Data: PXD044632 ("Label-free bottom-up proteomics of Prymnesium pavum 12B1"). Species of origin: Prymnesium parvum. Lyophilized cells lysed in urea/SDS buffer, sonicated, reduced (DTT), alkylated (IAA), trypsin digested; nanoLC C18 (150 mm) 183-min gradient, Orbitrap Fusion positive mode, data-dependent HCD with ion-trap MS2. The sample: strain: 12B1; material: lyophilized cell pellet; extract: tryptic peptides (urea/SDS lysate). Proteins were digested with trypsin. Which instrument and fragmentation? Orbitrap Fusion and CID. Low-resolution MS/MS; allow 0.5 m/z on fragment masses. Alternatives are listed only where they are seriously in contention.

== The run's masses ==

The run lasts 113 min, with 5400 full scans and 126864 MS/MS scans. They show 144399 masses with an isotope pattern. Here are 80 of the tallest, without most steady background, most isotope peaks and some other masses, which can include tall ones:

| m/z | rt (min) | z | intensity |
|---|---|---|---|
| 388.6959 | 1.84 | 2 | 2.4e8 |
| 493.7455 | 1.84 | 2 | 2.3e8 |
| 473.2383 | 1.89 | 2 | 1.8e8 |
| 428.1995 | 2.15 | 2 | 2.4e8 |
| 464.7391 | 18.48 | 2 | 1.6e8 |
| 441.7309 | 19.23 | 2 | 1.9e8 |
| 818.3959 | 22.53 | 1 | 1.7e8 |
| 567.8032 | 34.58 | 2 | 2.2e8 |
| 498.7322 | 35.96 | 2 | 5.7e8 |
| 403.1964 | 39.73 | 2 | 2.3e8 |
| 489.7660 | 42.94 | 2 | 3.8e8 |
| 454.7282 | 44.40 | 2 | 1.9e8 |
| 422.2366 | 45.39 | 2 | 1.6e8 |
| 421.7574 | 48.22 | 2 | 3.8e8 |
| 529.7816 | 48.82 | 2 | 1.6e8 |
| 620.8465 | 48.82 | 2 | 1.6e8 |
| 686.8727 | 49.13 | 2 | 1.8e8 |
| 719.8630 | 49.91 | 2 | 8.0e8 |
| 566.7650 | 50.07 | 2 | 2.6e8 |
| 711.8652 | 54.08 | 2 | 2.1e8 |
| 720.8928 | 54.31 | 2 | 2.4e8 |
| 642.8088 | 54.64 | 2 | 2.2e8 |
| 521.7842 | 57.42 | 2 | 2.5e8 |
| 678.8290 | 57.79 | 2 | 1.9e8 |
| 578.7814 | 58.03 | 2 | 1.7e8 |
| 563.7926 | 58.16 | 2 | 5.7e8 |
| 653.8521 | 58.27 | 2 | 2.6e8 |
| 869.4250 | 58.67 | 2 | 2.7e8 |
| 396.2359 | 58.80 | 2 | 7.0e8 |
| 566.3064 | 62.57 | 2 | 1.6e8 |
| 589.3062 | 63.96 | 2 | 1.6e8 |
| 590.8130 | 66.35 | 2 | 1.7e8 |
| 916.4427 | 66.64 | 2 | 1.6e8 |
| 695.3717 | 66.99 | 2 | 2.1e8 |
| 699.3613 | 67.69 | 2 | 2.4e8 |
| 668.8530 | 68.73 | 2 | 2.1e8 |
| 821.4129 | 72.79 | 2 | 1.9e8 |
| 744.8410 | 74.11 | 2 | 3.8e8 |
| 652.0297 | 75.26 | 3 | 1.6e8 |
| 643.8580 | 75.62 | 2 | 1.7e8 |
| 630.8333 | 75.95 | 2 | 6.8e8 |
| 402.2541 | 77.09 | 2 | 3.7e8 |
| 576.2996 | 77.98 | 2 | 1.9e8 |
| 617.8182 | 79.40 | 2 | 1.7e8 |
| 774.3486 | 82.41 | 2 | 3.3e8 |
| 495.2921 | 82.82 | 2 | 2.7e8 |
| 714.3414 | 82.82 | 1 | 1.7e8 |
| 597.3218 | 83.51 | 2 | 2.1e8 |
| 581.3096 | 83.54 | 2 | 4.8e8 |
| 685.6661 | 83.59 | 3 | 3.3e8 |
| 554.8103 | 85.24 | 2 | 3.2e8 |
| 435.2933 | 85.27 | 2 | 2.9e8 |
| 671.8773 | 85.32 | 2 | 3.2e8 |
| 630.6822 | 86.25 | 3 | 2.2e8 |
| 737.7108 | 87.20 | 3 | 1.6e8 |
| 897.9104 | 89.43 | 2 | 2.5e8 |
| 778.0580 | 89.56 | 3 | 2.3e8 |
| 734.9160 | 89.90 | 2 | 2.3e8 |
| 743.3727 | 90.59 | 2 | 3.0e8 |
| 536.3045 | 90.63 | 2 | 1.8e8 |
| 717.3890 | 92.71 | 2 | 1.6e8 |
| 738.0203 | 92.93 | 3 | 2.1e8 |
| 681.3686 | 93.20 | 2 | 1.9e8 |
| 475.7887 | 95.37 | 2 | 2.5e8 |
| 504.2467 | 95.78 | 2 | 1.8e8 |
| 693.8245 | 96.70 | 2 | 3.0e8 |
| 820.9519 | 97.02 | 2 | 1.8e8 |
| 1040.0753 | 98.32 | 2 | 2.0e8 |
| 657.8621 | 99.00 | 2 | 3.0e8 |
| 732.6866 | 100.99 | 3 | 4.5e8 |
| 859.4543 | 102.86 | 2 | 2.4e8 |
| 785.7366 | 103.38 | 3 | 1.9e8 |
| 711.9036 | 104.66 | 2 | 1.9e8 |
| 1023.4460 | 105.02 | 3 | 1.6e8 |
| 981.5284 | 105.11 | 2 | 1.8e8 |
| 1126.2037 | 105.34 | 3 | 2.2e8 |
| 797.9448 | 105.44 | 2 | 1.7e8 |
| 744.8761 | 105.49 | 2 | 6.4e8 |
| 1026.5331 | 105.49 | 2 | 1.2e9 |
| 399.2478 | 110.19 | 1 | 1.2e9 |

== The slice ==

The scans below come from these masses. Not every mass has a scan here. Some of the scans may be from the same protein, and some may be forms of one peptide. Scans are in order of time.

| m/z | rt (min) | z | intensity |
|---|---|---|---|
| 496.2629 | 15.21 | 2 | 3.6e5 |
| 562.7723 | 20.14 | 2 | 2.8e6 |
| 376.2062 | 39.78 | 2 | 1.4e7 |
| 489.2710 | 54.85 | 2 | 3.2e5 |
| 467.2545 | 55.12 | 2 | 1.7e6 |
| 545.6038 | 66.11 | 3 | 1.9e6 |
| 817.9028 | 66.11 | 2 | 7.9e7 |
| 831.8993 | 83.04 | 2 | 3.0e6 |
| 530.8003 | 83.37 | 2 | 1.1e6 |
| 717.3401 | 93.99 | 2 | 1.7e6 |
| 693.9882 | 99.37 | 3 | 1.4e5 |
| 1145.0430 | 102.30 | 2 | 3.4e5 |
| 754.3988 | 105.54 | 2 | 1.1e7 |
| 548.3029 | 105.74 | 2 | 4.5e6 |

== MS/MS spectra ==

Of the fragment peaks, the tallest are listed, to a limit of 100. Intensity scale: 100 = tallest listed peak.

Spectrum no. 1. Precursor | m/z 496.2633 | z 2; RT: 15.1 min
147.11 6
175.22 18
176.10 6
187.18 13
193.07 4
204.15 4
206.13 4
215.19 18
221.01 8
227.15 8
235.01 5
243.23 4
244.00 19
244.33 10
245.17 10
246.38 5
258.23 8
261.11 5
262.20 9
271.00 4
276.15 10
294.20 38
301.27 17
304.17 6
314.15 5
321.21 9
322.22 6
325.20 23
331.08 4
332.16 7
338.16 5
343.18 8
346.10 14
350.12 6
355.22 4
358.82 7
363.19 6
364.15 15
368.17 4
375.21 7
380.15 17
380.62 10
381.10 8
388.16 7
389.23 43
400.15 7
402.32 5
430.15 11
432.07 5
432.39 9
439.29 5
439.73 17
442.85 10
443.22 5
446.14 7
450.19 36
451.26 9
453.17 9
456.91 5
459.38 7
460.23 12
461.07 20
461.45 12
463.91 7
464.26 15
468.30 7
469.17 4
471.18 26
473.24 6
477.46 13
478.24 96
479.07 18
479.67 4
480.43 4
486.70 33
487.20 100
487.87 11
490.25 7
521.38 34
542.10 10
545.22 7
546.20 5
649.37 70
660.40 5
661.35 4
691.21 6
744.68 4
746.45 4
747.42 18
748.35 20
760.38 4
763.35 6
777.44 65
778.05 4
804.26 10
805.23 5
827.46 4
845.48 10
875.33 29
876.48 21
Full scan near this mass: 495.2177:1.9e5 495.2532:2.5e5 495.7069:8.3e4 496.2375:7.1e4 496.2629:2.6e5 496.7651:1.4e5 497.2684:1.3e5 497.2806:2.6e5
Possible sequences:
1) ITQGAAGM[Oxidation]VK | secure
From: CBS domain-containing protein (AB1Y20_010711, A0AB34IRJ3)
Peak annotations: parent-H2O++ 487.20, y7 649.37, y8 777.44, y8++ 389.23, y4 450.19, y5 521.38, b5 471.18, b3-H2O 325.20, b2 215.19, y9++ 439.73, a2 187.18, b9 845.48, y4 13C 451.26, b3 343.18, y3-H2O 375.21, y1 147.11, y8-NH3 760.38, b8 746.45, b9-H2O 827.46

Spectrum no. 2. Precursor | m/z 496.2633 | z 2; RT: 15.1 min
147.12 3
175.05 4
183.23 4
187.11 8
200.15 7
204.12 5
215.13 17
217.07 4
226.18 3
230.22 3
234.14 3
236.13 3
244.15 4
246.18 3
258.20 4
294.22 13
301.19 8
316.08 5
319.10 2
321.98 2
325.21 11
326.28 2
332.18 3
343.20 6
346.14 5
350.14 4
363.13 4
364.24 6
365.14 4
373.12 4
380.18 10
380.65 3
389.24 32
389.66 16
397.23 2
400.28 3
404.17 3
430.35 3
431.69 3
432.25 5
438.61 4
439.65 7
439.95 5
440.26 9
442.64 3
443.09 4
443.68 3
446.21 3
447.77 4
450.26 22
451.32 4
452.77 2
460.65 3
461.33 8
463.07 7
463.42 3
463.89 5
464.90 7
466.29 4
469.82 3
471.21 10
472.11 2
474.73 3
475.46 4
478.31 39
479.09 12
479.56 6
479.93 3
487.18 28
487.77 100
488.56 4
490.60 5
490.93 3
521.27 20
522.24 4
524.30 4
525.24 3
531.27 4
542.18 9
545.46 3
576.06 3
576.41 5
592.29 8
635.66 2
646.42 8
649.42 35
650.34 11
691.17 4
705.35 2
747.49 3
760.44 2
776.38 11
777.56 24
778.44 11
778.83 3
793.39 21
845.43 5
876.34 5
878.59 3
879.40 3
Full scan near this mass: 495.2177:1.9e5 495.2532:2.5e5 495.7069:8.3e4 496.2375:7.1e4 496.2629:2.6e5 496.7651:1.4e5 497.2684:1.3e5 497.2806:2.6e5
The same precursor as scan 1 and at about the same time. The peaks in common include that scan's b3, b5, b9, y1, y4, y5, y7 and y8++.
Possible sequences:
1) ITQGAAGM[Oxidation]VK | secure
From: CBS domain-containing protein (AB1Y20_010711, A0AB34IRJ3)
Peak annotations: y7 649.42, y8++ 389.24, parent-H2O++ 487.18, y4 450.26, y5 521.27, b2 215.13, b3-H2O 325.21, y7 13C 650.34, b5 471.21, b6 542.18, y6 592.29, a2 187.11, b3 343.20, b9 845.43, y4-H2O 432.25, y4 13C 451.32, b6-H2O 524.30, y5 13C 522.24, y1 147.12, b4 400.28, y2 246.18, b5 13C 472.11

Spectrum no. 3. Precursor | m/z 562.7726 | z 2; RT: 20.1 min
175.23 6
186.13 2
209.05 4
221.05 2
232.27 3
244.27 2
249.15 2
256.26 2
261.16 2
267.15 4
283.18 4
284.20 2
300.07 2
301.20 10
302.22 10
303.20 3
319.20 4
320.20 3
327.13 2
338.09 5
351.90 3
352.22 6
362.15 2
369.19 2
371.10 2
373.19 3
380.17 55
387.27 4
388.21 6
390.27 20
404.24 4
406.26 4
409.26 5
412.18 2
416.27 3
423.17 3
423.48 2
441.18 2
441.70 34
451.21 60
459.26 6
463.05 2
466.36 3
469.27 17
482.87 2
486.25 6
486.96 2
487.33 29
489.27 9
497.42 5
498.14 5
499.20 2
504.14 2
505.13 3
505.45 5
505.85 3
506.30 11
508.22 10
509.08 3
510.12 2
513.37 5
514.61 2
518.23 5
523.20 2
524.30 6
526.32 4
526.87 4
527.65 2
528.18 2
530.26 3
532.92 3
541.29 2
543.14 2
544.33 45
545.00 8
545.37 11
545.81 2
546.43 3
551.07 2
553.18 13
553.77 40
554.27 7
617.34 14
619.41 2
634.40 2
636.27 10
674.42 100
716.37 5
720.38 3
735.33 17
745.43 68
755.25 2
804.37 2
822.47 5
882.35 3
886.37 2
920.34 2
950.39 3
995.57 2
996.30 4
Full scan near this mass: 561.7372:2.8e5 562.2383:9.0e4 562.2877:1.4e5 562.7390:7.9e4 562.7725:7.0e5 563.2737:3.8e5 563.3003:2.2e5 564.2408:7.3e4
Possible sequences:
1) [Acetyl]-AEHAGGAVSQR | secure
From: Costars domain-containing protein (AB1Y20_000278, A0AB34K5W5)
Peak annotations: y7 674.42, y8 745.43, b4 451.21, b3 380.17, parent-H2O++ 553.77, y9++ 441.70, y3 390.27, b8 735.33, y6 617.34, y10++ 506.30, b7 636.27, b5 508.22, y4 489.27, y1 175.23, a3 352.22, b9 822.47, y2 303.20, b10 950.39, b5 13C 509.08, a4 423.17, b3-H2O 362.15

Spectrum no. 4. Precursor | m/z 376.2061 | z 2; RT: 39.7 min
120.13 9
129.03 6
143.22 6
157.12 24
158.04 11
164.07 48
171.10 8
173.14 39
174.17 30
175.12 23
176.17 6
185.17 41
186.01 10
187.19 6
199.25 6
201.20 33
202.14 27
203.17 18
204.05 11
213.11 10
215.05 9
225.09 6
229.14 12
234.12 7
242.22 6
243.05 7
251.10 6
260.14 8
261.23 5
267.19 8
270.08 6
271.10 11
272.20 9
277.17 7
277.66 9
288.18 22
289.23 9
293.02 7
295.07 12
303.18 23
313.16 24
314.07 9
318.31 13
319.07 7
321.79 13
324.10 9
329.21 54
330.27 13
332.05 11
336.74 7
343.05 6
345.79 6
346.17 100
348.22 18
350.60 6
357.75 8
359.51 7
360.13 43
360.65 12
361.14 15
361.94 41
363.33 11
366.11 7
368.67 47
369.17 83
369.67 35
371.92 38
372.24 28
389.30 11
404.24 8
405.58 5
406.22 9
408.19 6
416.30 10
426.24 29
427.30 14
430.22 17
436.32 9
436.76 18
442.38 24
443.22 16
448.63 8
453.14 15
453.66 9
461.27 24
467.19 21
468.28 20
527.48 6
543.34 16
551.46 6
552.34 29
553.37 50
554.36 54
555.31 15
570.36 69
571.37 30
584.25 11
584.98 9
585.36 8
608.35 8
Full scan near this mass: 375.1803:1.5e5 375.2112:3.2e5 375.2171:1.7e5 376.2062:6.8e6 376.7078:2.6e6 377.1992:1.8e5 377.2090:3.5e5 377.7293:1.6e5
Possible sequences: no reliable match

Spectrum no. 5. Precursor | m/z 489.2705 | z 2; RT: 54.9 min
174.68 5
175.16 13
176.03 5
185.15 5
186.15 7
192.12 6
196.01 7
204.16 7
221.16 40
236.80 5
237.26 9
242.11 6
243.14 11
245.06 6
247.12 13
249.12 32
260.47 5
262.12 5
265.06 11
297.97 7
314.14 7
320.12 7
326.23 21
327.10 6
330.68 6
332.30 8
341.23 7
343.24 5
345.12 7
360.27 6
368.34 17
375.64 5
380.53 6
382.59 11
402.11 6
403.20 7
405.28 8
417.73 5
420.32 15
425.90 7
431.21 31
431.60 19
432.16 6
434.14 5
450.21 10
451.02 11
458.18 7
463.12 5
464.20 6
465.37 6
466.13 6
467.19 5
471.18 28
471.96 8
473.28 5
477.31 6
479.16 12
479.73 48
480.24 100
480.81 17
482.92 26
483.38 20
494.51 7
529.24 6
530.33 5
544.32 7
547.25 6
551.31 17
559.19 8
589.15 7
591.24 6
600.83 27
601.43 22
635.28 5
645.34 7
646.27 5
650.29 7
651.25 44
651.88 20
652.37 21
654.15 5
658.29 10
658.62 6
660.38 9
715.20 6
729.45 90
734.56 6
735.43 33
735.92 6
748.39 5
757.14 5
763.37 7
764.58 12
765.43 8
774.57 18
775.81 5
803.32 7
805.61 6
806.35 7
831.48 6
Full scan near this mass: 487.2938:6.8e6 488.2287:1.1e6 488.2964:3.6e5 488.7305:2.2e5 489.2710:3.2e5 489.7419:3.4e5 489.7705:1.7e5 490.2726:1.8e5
Possible sequences:
1) TFANIVQGK | secure
From: cGMP-dependent protein kinase (AB1Y20_009593, A0AB34K668)
Peak annotations: parent-H2O++ 480.24, y7 729.45, a2 221.16, b2 249.12, y4 431.21, b7 774.57, y6 658.29, y3 332.30, b3 320.12, y2-H2O 186.15, y5 544.32, y2 204.16, b8 831.48, b5 547.25, b5-H2O 529.24, b4 434.14

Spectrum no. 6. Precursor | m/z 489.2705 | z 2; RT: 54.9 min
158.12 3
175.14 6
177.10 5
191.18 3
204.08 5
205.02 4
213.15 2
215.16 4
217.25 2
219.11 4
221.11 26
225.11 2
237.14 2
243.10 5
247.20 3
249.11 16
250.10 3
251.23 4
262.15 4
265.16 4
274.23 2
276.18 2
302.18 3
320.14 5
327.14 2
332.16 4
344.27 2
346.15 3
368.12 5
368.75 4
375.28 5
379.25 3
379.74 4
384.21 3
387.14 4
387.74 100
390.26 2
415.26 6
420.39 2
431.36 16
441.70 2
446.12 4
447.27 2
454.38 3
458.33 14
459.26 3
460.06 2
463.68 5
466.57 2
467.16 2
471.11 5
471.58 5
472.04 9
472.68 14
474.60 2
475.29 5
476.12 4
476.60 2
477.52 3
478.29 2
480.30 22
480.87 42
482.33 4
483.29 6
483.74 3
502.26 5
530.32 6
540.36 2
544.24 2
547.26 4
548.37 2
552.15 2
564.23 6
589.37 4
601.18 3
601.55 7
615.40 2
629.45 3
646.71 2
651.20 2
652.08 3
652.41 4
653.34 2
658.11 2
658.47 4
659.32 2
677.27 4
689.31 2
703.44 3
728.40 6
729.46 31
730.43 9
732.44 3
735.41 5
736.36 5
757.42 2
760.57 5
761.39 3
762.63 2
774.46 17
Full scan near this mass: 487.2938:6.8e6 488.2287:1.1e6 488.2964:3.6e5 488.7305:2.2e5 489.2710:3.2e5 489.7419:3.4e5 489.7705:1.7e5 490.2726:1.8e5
Same precursor as scan 5 and at about the same time. Shared peaks include scan 5's b3, b5, b7, y2, y3, y4, y6 and y7.
Possible sequences:
1) TFANIVQGK | secure
From: cGMP-dependent protein kinase (AB1Y20_009593, A0AB34K668)
Peak annotations: y7 729.46, a2 221.11, parent-H2O++ 480.30, b7 774.46, b2 249.11, y4 431.36, y7 13C 730.43, b5-NH3 530.32, y2 204.08, b3 320.14, y3 332.16, y6 658.47, b5 547.26, b3-H2O 302.18, b7-NH3 757.42, y6 13C 659.32

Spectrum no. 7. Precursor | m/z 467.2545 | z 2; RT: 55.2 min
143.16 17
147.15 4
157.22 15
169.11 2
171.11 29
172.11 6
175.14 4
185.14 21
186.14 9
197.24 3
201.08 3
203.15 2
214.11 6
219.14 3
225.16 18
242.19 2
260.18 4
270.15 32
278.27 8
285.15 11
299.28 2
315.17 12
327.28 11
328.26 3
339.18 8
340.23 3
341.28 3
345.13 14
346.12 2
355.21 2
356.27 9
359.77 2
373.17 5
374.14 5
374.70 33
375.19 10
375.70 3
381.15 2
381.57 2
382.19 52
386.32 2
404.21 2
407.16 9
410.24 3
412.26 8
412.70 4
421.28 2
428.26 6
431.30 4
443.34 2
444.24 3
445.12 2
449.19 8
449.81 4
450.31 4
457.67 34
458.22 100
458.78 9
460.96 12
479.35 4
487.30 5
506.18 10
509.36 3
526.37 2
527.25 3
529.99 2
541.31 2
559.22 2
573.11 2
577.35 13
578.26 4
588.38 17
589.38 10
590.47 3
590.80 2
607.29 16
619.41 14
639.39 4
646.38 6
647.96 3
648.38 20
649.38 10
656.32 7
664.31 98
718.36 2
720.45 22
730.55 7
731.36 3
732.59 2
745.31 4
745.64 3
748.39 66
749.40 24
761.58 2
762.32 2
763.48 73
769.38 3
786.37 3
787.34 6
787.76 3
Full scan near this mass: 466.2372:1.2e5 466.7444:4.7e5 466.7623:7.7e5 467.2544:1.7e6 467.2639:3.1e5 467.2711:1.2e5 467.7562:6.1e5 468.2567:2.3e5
Possible sequences:
1) GLVGTVEMK | secure
From: CBS domain-containing protein (AB1Y20_010711, A0AB34IRJ3)
Peak annotations: parent-H2O++ 458.22, y6 664.31, y7 763.48, y7++ 382.19, b3 270.15, b2 171.11, a2 143.16, y5 607.29, b4 327.28, y4 506.18, y3 407.16, b7 656.32, b8 787.34, b5 428.26, y1 147.15, y2-H2O 260.18, b6-H2O 509.36, b6 527.25, b8-H2O 769.38, b5-H2O 410.24, a3 242.19

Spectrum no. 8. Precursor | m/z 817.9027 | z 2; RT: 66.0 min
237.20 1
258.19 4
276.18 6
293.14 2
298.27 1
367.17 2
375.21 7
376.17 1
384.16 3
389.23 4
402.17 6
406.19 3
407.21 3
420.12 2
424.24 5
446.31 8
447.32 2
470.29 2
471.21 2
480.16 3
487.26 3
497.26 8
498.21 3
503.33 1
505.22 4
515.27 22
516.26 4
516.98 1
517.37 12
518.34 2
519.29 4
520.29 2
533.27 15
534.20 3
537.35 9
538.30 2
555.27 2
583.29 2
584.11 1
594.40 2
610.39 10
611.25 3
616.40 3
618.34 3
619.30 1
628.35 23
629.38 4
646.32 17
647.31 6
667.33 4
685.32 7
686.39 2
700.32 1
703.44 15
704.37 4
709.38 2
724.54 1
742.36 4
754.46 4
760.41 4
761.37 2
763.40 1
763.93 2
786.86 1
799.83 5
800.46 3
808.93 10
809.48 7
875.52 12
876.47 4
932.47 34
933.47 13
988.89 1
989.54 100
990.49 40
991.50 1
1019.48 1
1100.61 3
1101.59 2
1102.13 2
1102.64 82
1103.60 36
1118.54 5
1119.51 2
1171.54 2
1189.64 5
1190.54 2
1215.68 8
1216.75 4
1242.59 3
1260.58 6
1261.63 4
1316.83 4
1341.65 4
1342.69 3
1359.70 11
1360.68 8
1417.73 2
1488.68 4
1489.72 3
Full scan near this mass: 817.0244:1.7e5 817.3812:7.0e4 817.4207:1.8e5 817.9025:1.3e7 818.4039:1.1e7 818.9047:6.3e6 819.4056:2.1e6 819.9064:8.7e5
Possible sequences:
1) GC[Carbamidomethyl]TTIIGGGDSVAAVEK | secure
From: Phosphoglycerate kinase (AB1Y20_022475, A0AB34JJ34)
Peak annotations: y11 989.54, y12 1102.64, y11 13C 990.49, y12 13C 1103.60, y10 932.47, b6-H2O 628.35, b5-H2O 515.27, b6 646.32, y7 or b7 703.44, b5 533.27, y10 13C 933.47, y9 875.52, y5 517.37, b15 1359.70, parent-H2O++ 808.93, y13 1215.68, b15 13C 1360.68, y4 446.31, y3 375.21, b14 1260.58, y2 276.18, b6 13C 647.31, b4-H2O 402.17, b12 1118.54, b13 1189.64, b8 760.41, y9 13C 876.47, y13 13C 1216.75, a5 505.22, b16 1488.68, b8-H2O 742.36, y2-H2O 258.19, b15-H2O 1341.65, y14 1316.83, b14 13C 1261.63, b12-H2O 1100.61, a6 618.34, b5 13C 534.20, b14-H2O 1242.59, b16 13C 1489.72, y8-H2O 800.46, y6 616.40, b15-H2O 13C 1342.69, b13 13C 1190.54, b13-H2O 1171.54, b12 13C 1119.51, y5 13C 518.34, y15++ 709.38, b12-H2O 13C 1101.59, y4 13C 447.32, b8 13C 761.37, y3 13C 376.17, b11 1019.48

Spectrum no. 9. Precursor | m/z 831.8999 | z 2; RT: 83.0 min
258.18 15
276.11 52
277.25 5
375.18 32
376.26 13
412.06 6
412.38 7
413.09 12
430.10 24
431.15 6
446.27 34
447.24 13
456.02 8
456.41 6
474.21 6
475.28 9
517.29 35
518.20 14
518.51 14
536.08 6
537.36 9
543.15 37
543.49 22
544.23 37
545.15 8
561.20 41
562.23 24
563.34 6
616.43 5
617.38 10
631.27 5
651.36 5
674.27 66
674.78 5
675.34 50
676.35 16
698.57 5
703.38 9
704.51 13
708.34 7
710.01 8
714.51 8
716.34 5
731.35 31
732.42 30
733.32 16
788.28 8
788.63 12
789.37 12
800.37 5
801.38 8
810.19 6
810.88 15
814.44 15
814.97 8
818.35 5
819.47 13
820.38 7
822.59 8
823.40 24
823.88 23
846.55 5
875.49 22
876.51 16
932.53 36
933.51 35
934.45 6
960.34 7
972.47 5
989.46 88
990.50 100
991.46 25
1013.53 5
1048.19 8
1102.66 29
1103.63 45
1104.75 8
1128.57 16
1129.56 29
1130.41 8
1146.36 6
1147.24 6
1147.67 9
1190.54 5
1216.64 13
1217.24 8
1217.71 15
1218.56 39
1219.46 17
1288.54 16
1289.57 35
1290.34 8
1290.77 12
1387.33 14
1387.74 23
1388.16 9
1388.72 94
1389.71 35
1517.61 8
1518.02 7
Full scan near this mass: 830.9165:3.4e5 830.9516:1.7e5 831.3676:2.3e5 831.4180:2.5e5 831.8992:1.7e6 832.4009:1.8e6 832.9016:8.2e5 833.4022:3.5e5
Compared with scan 8, this peptide measures about 27.99 Da heavier. Shared peaks include that scan's y3, y4, y5, y6, y9, y10, y11 and y12. Shifted by that mass: that scan's b5 to 561.20, b6 to 674.27, b8 to 788.28, b12 to 1146.36, b14 to 1288.54.
Possible sequences:
1) [Formyl]-GC[Carbamidomethyl]TTIIGGGDSVAAVEK | probable
From: Phosphoglycerate kinase (AB1Y20_022475, A0AB34JJ34)
Peak annotations: y11 989.46, b6 674.27, y2 276.11, b5 561.20, b5-H2O 543.15, y10 932.53, y5 517.29, y4 446.27, y3 375.18, b7 731.35, y12 1102.66, b4-H2O 430.10, b15 1387.74, y9 875.49, b14 1288.54, b12-H2O 1128.57, y2-H2O 258.18, y5 13C 518.20, y4 13C 447.24, y16++ 789.37, y7 703.38, b8 788.28, y8-NH3 801.38, b10 960.34, b12 1146.36, b12 13C 1147.24, y8 818.35, y11-NH3 972.47, y8-H2O 800.37, y6 616.43

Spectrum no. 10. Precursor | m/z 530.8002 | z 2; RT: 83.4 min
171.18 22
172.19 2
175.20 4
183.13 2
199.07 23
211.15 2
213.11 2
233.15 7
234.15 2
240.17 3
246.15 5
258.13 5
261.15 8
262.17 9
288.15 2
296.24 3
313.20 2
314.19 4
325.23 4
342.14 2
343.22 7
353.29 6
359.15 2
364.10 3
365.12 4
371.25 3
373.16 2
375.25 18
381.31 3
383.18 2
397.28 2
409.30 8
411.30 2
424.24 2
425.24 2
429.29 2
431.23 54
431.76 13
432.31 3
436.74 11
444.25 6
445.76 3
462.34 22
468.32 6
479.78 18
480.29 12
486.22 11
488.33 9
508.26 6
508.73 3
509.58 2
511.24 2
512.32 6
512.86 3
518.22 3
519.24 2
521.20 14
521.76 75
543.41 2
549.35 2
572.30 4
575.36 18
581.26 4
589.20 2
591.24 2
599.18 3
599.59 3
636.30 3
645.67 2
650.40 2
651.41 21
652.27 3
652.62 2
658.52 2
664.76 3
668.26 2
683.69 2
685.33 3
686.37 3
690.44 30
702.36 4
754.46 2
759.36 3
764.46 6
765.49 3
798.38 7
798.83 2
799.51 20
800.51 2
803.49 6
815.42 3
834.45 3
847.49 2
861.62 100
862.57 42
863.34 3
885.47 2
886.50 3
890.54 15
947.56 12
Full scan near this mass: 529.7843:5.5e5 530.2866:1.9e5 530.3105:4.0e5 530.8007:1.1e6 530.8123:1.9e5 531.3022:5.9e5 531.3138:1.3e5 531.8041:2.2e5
Possible sequences:
1) IGSLDLSSLR | secure
From: WDR19 first beta-propeller domain-containing protein (AB1Y20_009689, A0AB34K2R5)
Peak annotations: parent-H2O++ 521.76, y6 690.44, y4 462.34, b2 171.18, y3 375.25, y5 575.36, y8 890.54, y9 947.56, y8-H2O++ 436.74, b5 486.22, y7 803.49, b4-H2O 353.29, y4-H2O 444.25, b5-H2O 468.32, b3 258.13, y1 175.20, b3-H2O 240.17, b4 371.25, b9 886.50

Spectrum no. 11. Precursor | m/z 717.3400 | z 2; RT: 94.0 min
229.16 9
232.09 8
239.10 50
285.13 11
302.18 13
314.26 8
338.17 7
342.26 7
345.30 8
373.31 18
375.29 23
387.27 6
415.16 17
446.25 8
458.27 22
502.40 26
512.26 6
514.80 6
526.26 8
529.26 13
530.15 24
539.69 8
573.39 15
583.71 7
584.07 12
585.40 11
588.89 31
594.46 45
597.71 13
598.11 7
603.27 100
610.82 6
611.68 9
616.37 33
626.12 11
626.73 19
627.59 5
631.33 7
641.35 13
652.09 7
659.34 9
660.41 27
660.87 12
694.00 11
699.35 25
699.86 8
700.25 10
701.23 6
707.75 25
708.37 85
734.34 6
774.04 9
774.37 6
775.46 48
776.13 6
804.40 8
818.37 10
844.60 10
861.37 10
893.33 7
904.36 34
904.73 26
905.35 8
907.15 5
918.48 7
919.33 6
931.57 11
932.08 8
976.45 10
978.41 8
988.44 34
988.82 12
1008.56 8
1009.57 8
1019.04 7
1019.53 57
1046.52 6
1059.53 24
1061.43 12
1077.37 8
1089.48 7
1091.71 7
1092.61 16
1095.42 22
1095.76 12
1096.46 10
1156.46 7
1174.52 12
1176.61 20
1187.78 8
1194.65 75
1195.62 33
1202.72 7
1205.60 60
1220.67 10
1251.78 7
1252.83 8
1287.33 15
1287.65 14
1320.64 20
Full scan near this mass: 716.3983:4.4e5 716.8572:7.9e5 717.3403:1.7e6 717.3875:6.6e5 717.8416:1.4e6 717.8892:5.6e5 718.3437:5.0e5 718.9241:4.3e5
Possible sequences:
1) IDWDEDSAELLK | secure
From: Uncharacterized protein (AB1Y20_004195, A0AB34J706)
Peak annotations: y10++ 603.27, parent-H2O++ 708.37, y10 1205.60, y9 1019.53, y7 775.46, y10-H2O++ 594.46, y8 904.36, y6 660.41, y4 502.40, b4 530.15, y11 1320.64, y3 373.31, b3 415.16, y5 573.39, b11 1287.65, b5-H2O 641.35, y11++ 660.87, b10 1174.52, b9 1061.43, b7 861.37, b2 229.16, b5 659.34, a5 631.33, b10-H2O 1156.46, b6 774.37, a3 387.27, b4-H2O 512.26

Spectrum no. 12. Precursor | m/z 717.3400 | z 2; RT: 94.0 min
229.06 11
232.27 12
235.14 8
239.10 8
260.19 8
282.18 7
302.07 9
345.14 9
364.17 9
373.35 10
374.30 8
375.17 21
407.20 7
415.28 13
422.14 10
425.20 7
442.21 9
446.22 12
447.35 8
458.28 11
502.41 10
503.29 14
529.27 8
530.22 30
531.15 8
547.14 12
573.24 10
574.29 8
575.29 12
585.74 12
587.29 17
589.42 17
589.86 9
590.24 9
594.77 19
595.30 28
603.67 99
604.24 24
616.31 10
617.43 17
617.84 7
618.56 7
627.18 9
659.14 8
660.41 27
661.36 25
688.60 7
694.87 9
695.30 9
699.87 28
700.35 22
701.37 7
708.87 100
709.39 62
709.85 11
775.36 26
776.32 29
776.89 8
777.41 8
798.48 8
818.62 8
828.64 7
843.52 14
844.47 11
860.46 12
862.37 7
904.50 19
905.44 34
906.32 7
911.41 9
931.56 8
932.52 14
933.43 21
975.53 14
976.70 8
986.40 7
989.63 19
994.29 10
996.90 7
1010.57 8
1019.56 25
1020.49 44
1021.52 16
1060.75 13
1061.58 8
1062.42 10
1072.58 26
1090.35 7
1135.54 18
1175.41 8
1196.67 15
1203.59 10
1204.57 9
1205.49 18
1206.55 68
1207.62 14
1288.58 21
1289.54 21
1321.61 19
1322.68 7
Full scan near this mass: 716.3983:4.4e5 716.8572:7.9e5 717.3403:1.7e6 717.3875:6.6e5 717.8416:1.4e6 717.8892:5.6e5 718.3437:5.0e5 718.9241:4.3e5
Same precursor as scan 11 and at about the same time. The peaks in common include that scan's y4, y5, y6, y7, y8, y9, y10 and y10++.
Possible sequences:
1) IDWDEDSAELLK | secure
From: Uncharacterized protein (AB1Y20_004195, A0AB34J706)
Peak annotations: y10++ 603.67, b4 530.22, y6 660.41, y7 775.36, y9 1019.56, y8 904.50, y10 1205.49, b8 932.52, b3 415.28, b2 229.06, y3 373.35, y4 502.41, y5 573.24, b4 13C 531.15, b5 659.14, y2 260.19

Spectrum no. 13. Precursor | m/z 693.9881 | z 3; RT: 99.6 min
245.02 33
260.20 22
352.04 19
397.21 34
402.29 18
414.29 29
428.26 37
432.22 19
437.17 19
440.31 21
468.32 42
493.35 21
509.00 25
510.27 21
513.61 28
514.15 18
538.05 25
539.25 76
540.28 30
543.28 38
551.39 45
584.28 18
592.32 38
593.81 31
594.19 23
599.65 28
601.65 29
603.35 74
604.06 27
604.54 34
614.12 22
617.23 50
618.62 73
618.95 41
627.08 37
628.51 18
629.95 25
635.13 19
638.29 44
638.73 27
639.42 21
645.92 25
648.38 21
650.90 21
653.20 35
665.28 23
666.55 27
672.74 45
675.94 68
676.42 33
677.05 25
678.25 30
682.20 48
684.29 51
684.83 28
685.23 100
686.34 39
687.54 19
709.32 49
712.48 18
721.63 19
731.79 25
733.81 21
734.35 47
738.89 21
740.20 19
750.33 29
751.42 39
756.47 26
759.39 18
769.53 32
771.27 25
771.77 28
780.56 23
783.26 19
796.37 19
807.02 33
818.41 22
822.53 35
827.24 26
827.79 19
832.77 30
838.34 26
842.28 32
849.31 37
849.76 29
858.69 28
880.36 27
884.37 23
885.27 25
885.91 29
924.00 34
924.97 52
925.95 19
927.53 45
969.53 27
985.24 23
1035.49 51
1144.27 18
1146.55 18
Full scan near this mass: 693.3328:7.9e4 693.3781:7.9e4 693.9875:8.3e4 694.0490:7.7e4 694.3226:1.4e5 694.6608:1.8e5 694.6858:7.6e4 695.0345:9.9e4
Possible sequences:
1) AEAAEAAANGEWEAAVAAYSK | probable
From: Uncharacterized protein (AB1Y20_004195, A0AB34J706)
Peak annotations: b8 685.23, y5 539.25, y7 709.32, y14++ 734.35, y6 638.29, y4 468.32, b6 543.28, b19++ 924.00, y3 397.21, b17++ 807.02, b18++ 842.28, y15++ 769.53, y5 13C 540.28, b16++ 771.77, b10-H2O 838.34, b11++ 493.35, b13++ 650.90

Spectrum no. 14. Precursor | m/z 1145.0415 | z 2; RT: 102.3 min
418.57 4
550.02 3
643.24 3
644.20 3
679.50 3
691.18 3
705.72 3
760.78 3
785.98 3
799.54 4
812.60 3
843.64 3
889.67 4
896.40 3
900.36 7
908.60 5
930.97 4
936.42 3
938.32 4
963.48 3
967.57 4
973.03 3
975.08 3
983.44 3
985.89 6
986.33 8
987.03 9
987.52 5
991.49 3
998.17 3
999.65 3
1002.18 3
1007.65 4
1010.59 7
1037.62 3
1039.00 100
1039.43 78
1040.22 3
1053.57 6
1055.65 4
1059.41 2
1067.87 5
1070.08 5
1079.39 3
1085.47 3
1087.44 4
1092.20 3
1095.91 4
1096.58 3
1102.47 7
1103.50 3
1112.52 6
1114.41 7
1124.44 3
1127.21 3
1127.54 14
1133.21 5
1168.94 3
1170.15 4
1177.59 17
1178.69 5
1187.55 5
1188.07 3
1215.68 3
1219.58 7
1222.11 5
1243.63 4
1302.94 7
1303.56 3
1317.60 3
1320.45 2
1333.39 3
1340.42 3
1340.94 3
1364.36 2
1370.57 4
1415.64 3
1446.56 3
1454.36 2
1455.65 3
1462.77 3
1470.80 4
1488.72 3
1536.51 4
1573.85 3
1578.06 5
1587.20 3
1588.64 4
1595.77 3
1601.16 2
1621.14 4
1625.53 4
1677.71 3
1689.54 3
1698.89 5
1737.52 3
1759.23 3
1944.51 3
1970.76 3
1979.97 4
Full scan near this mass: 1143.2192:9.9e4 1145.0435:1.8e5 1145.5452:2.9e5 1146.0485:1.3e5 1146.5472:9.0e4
Possible sequences:
1) VLPPEQYEGVVEEDISDAGSR | secure
From: protein disulfide-isomerase (AB1Y20_015103, A0AB34K0D5)
Peak annotations: y19++ 1039.00, y11 1177.59, b10 1112.52, y11 13C 1178.69, b8-H2O 938.32, y18 1979.97, a7 799.54, y14 1462.77

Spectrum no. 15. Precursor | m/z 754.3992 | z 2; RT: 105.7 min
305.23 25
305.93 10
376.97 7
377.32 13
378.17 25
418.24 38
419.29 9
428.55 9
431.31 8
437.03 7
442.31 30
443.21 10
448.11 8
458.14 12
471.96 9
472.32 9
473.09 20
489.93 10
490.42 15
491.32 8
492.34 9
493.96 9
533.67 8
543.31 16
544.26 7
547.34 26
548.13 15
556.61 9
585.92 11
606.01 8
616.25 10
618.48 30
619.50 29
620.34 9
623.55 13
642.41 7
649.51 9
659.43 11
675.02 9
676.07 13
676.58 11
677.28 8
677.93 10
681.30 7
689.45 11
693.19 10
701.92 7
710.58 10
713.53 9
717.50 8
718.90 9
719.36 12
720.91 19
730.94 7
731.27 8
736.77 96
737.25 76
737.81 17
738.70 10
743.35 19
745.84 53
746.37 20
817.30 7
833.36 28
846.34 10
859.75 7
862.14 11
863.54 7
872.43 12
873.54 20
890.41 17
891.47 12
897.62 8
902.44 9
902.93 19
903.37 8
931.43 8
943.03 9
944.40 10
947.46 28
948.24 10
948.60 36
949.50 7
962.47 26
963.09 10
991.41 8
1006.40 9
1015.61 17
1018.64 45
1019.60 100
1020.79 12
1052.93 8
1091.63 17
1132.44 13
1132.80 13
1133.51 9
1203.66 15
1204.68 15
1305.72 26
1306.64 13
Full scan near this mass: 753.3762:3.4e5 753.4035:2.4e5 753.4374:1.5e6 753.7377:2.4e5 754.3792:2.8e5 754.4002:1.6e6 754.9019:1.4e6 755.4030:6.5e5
Possible sequences:
1) GTFAIADTLAELTGK | secure
From: Phosphoglycerate kinase (AB1Y20_022475, A0AB34JJ34)
Peak annotations: parent-H2O++ 745.84, y10 1018.64, y4 418.24, y6 618.48, y9 947.46, y5 547.34, y3 305.23, b9 890.41, b6-H2O 543.31, b5 490.42, b12 1203.66, b4 377.32, b9-H2O 872.43, b9 13C 891.47, y4 13C 419.29, b5-H2O 472.32, y7 731.27, b6-H2O 13C 544.26

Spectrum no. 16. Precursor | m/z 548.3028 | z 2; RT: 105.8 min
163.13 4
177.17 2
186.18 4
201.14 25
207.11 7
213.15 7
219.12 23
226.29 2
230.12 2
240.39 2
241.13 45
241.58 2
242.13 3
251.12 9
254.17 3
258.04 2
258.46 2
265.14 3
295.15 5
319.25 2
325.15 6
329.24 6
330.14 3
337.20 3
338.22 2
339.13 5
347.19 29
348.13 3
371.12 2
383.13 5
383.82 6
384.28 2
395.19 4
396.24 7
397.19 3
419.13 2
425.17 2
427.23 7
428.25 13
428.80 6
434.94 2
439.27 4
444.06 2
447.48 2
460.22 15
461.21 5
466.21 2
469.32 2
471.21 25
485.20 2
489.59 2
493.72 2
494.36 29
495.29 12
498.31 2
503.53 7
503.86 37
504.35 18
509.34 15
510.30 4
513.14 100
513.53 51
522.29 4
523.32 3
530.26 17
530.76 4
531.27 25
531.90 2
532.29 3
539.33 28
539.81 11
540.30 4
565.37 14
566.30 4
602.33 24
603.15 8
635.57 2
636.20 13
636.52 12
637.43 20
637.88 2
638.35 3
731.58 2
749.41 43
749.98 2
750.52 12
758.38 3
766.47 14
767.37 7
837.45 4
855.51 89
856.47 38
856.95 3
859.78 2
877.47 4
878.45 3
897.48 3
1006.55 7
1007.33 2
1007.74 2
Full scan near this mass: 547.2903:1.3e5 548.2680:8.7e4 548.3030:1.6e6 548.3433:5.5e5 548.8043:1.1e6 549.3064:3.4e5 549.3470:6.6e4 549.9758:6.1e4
Possible sequences:
1) [Formyl]-VLPGVAALQEA | probable
From: Phosphoglycerate kinase (AB1Y20_022475, A0AB34JJ34)
Peak annotations: y9 855.51, b2 241.13, b8 749.41, y9 13C 856.47, y3 347.19, b5 494.36, parent-H2O++ 539.33, y2-H2O 201.14, y5 531.27, y6 602.33, y2 219.12, y4 460.22, b6 565.37, b5 13C 495.29, b7 636.52, y6 13C 603.15, a2 213.15, b10 1006.55, y3-H2O 329.24, y4 13C 461.21, b4 395.19, y9-H2O 837.45, b9 877.47, b6 13C 566.30, y8 758.38, b9 13C 878.45, b3 338.22

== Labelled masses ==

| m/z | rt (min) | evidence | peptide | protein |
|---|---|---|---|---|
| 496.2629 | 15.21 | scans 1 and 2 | ITQGAAGM[Oxidation]VK | CBS domain-containing protein (A0AB34IRJ3) |
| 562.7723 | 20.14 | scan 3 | [Acetyl]-AEHAGGAVSQR | Costars domain-containing protein (A0AB34K5W5) |
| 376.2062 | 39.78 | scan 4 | unknown | - |
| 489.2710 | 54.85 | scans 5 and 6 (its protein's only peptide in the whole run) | TFANIVQGK | cGMP-dependent protein kinase (A0AB34K668) (rests on one peptide) |
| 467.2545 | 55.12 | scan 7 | GLVGTVEMK | CBS domain-containing protein (A0AB34IRJ3) |
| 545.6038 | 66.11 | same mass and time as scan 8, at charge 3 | GC[Carbamidomethyl]TTIIGGGDSVAAVEK | Phosphoglycerate kinase (A0AB34JJ34) |
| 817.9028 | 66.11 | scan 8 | GC[Carbamidomethyl]TTIIGGGDSVAAVEK | Phosphoglycerate kinase (A0AB34JJ34) |
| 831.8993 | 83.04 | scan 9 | [Formyl]-GC[Carbamidomethyl]TTIIGGGDSVAAVEK | Phosphoglycerate kinase (A0AB34JJ34) |
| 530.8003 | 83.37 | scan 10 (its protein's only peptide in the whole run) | IGSLDLSSLR | WDR19 first beta-propeller domain-containing protein (A0AB34K2R5) (rests on one peptide) |
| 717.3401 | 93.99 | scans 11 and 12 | IDWDEDSAELLK | Uncharacterized protein (A0AB34J706) |
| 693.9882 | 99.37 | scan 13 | AEAAEAAANGEWEAAVAAYSK | Uncharacterized protein (A0AB34J706) |
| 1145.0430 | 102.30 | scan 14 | VLPPEQYEGVVEEDISDAGSR | protein disulfide-isomerase (A0AB34K0D5) |
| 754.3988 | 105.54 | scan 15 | GTFAIADTLAELTGK | Phosphoglycerate kinase (A0AB34JJ34) |
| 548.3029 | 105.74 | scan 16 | [Formyl]-VLPGVAALQEA | Phosphoglycerate kinase (A0AB34JJ34) |

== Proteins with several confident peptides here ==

- Scans 1, 2 and 7: 2 peptides of CBS domain-containing protein (AB1Y20_010711, A0AB34IRJ3). These scans cover residues 72-80 and 208-217 of its 299 residues.
- Scans 8, 9, 15 and 16: 3 peptides of Phosphoglycerate kinase (AB1Y20_022475, A0AB34JJ34). These scans cover residues 418-449 and 474-484 of its 484 residues.
- Scans 11, 12 and 13: 2 peptides of Uncharacterized protein (AB1Y20_004195, A0AB34J706). These scans cover residues 149-169 and 240-251 of its 275 residues.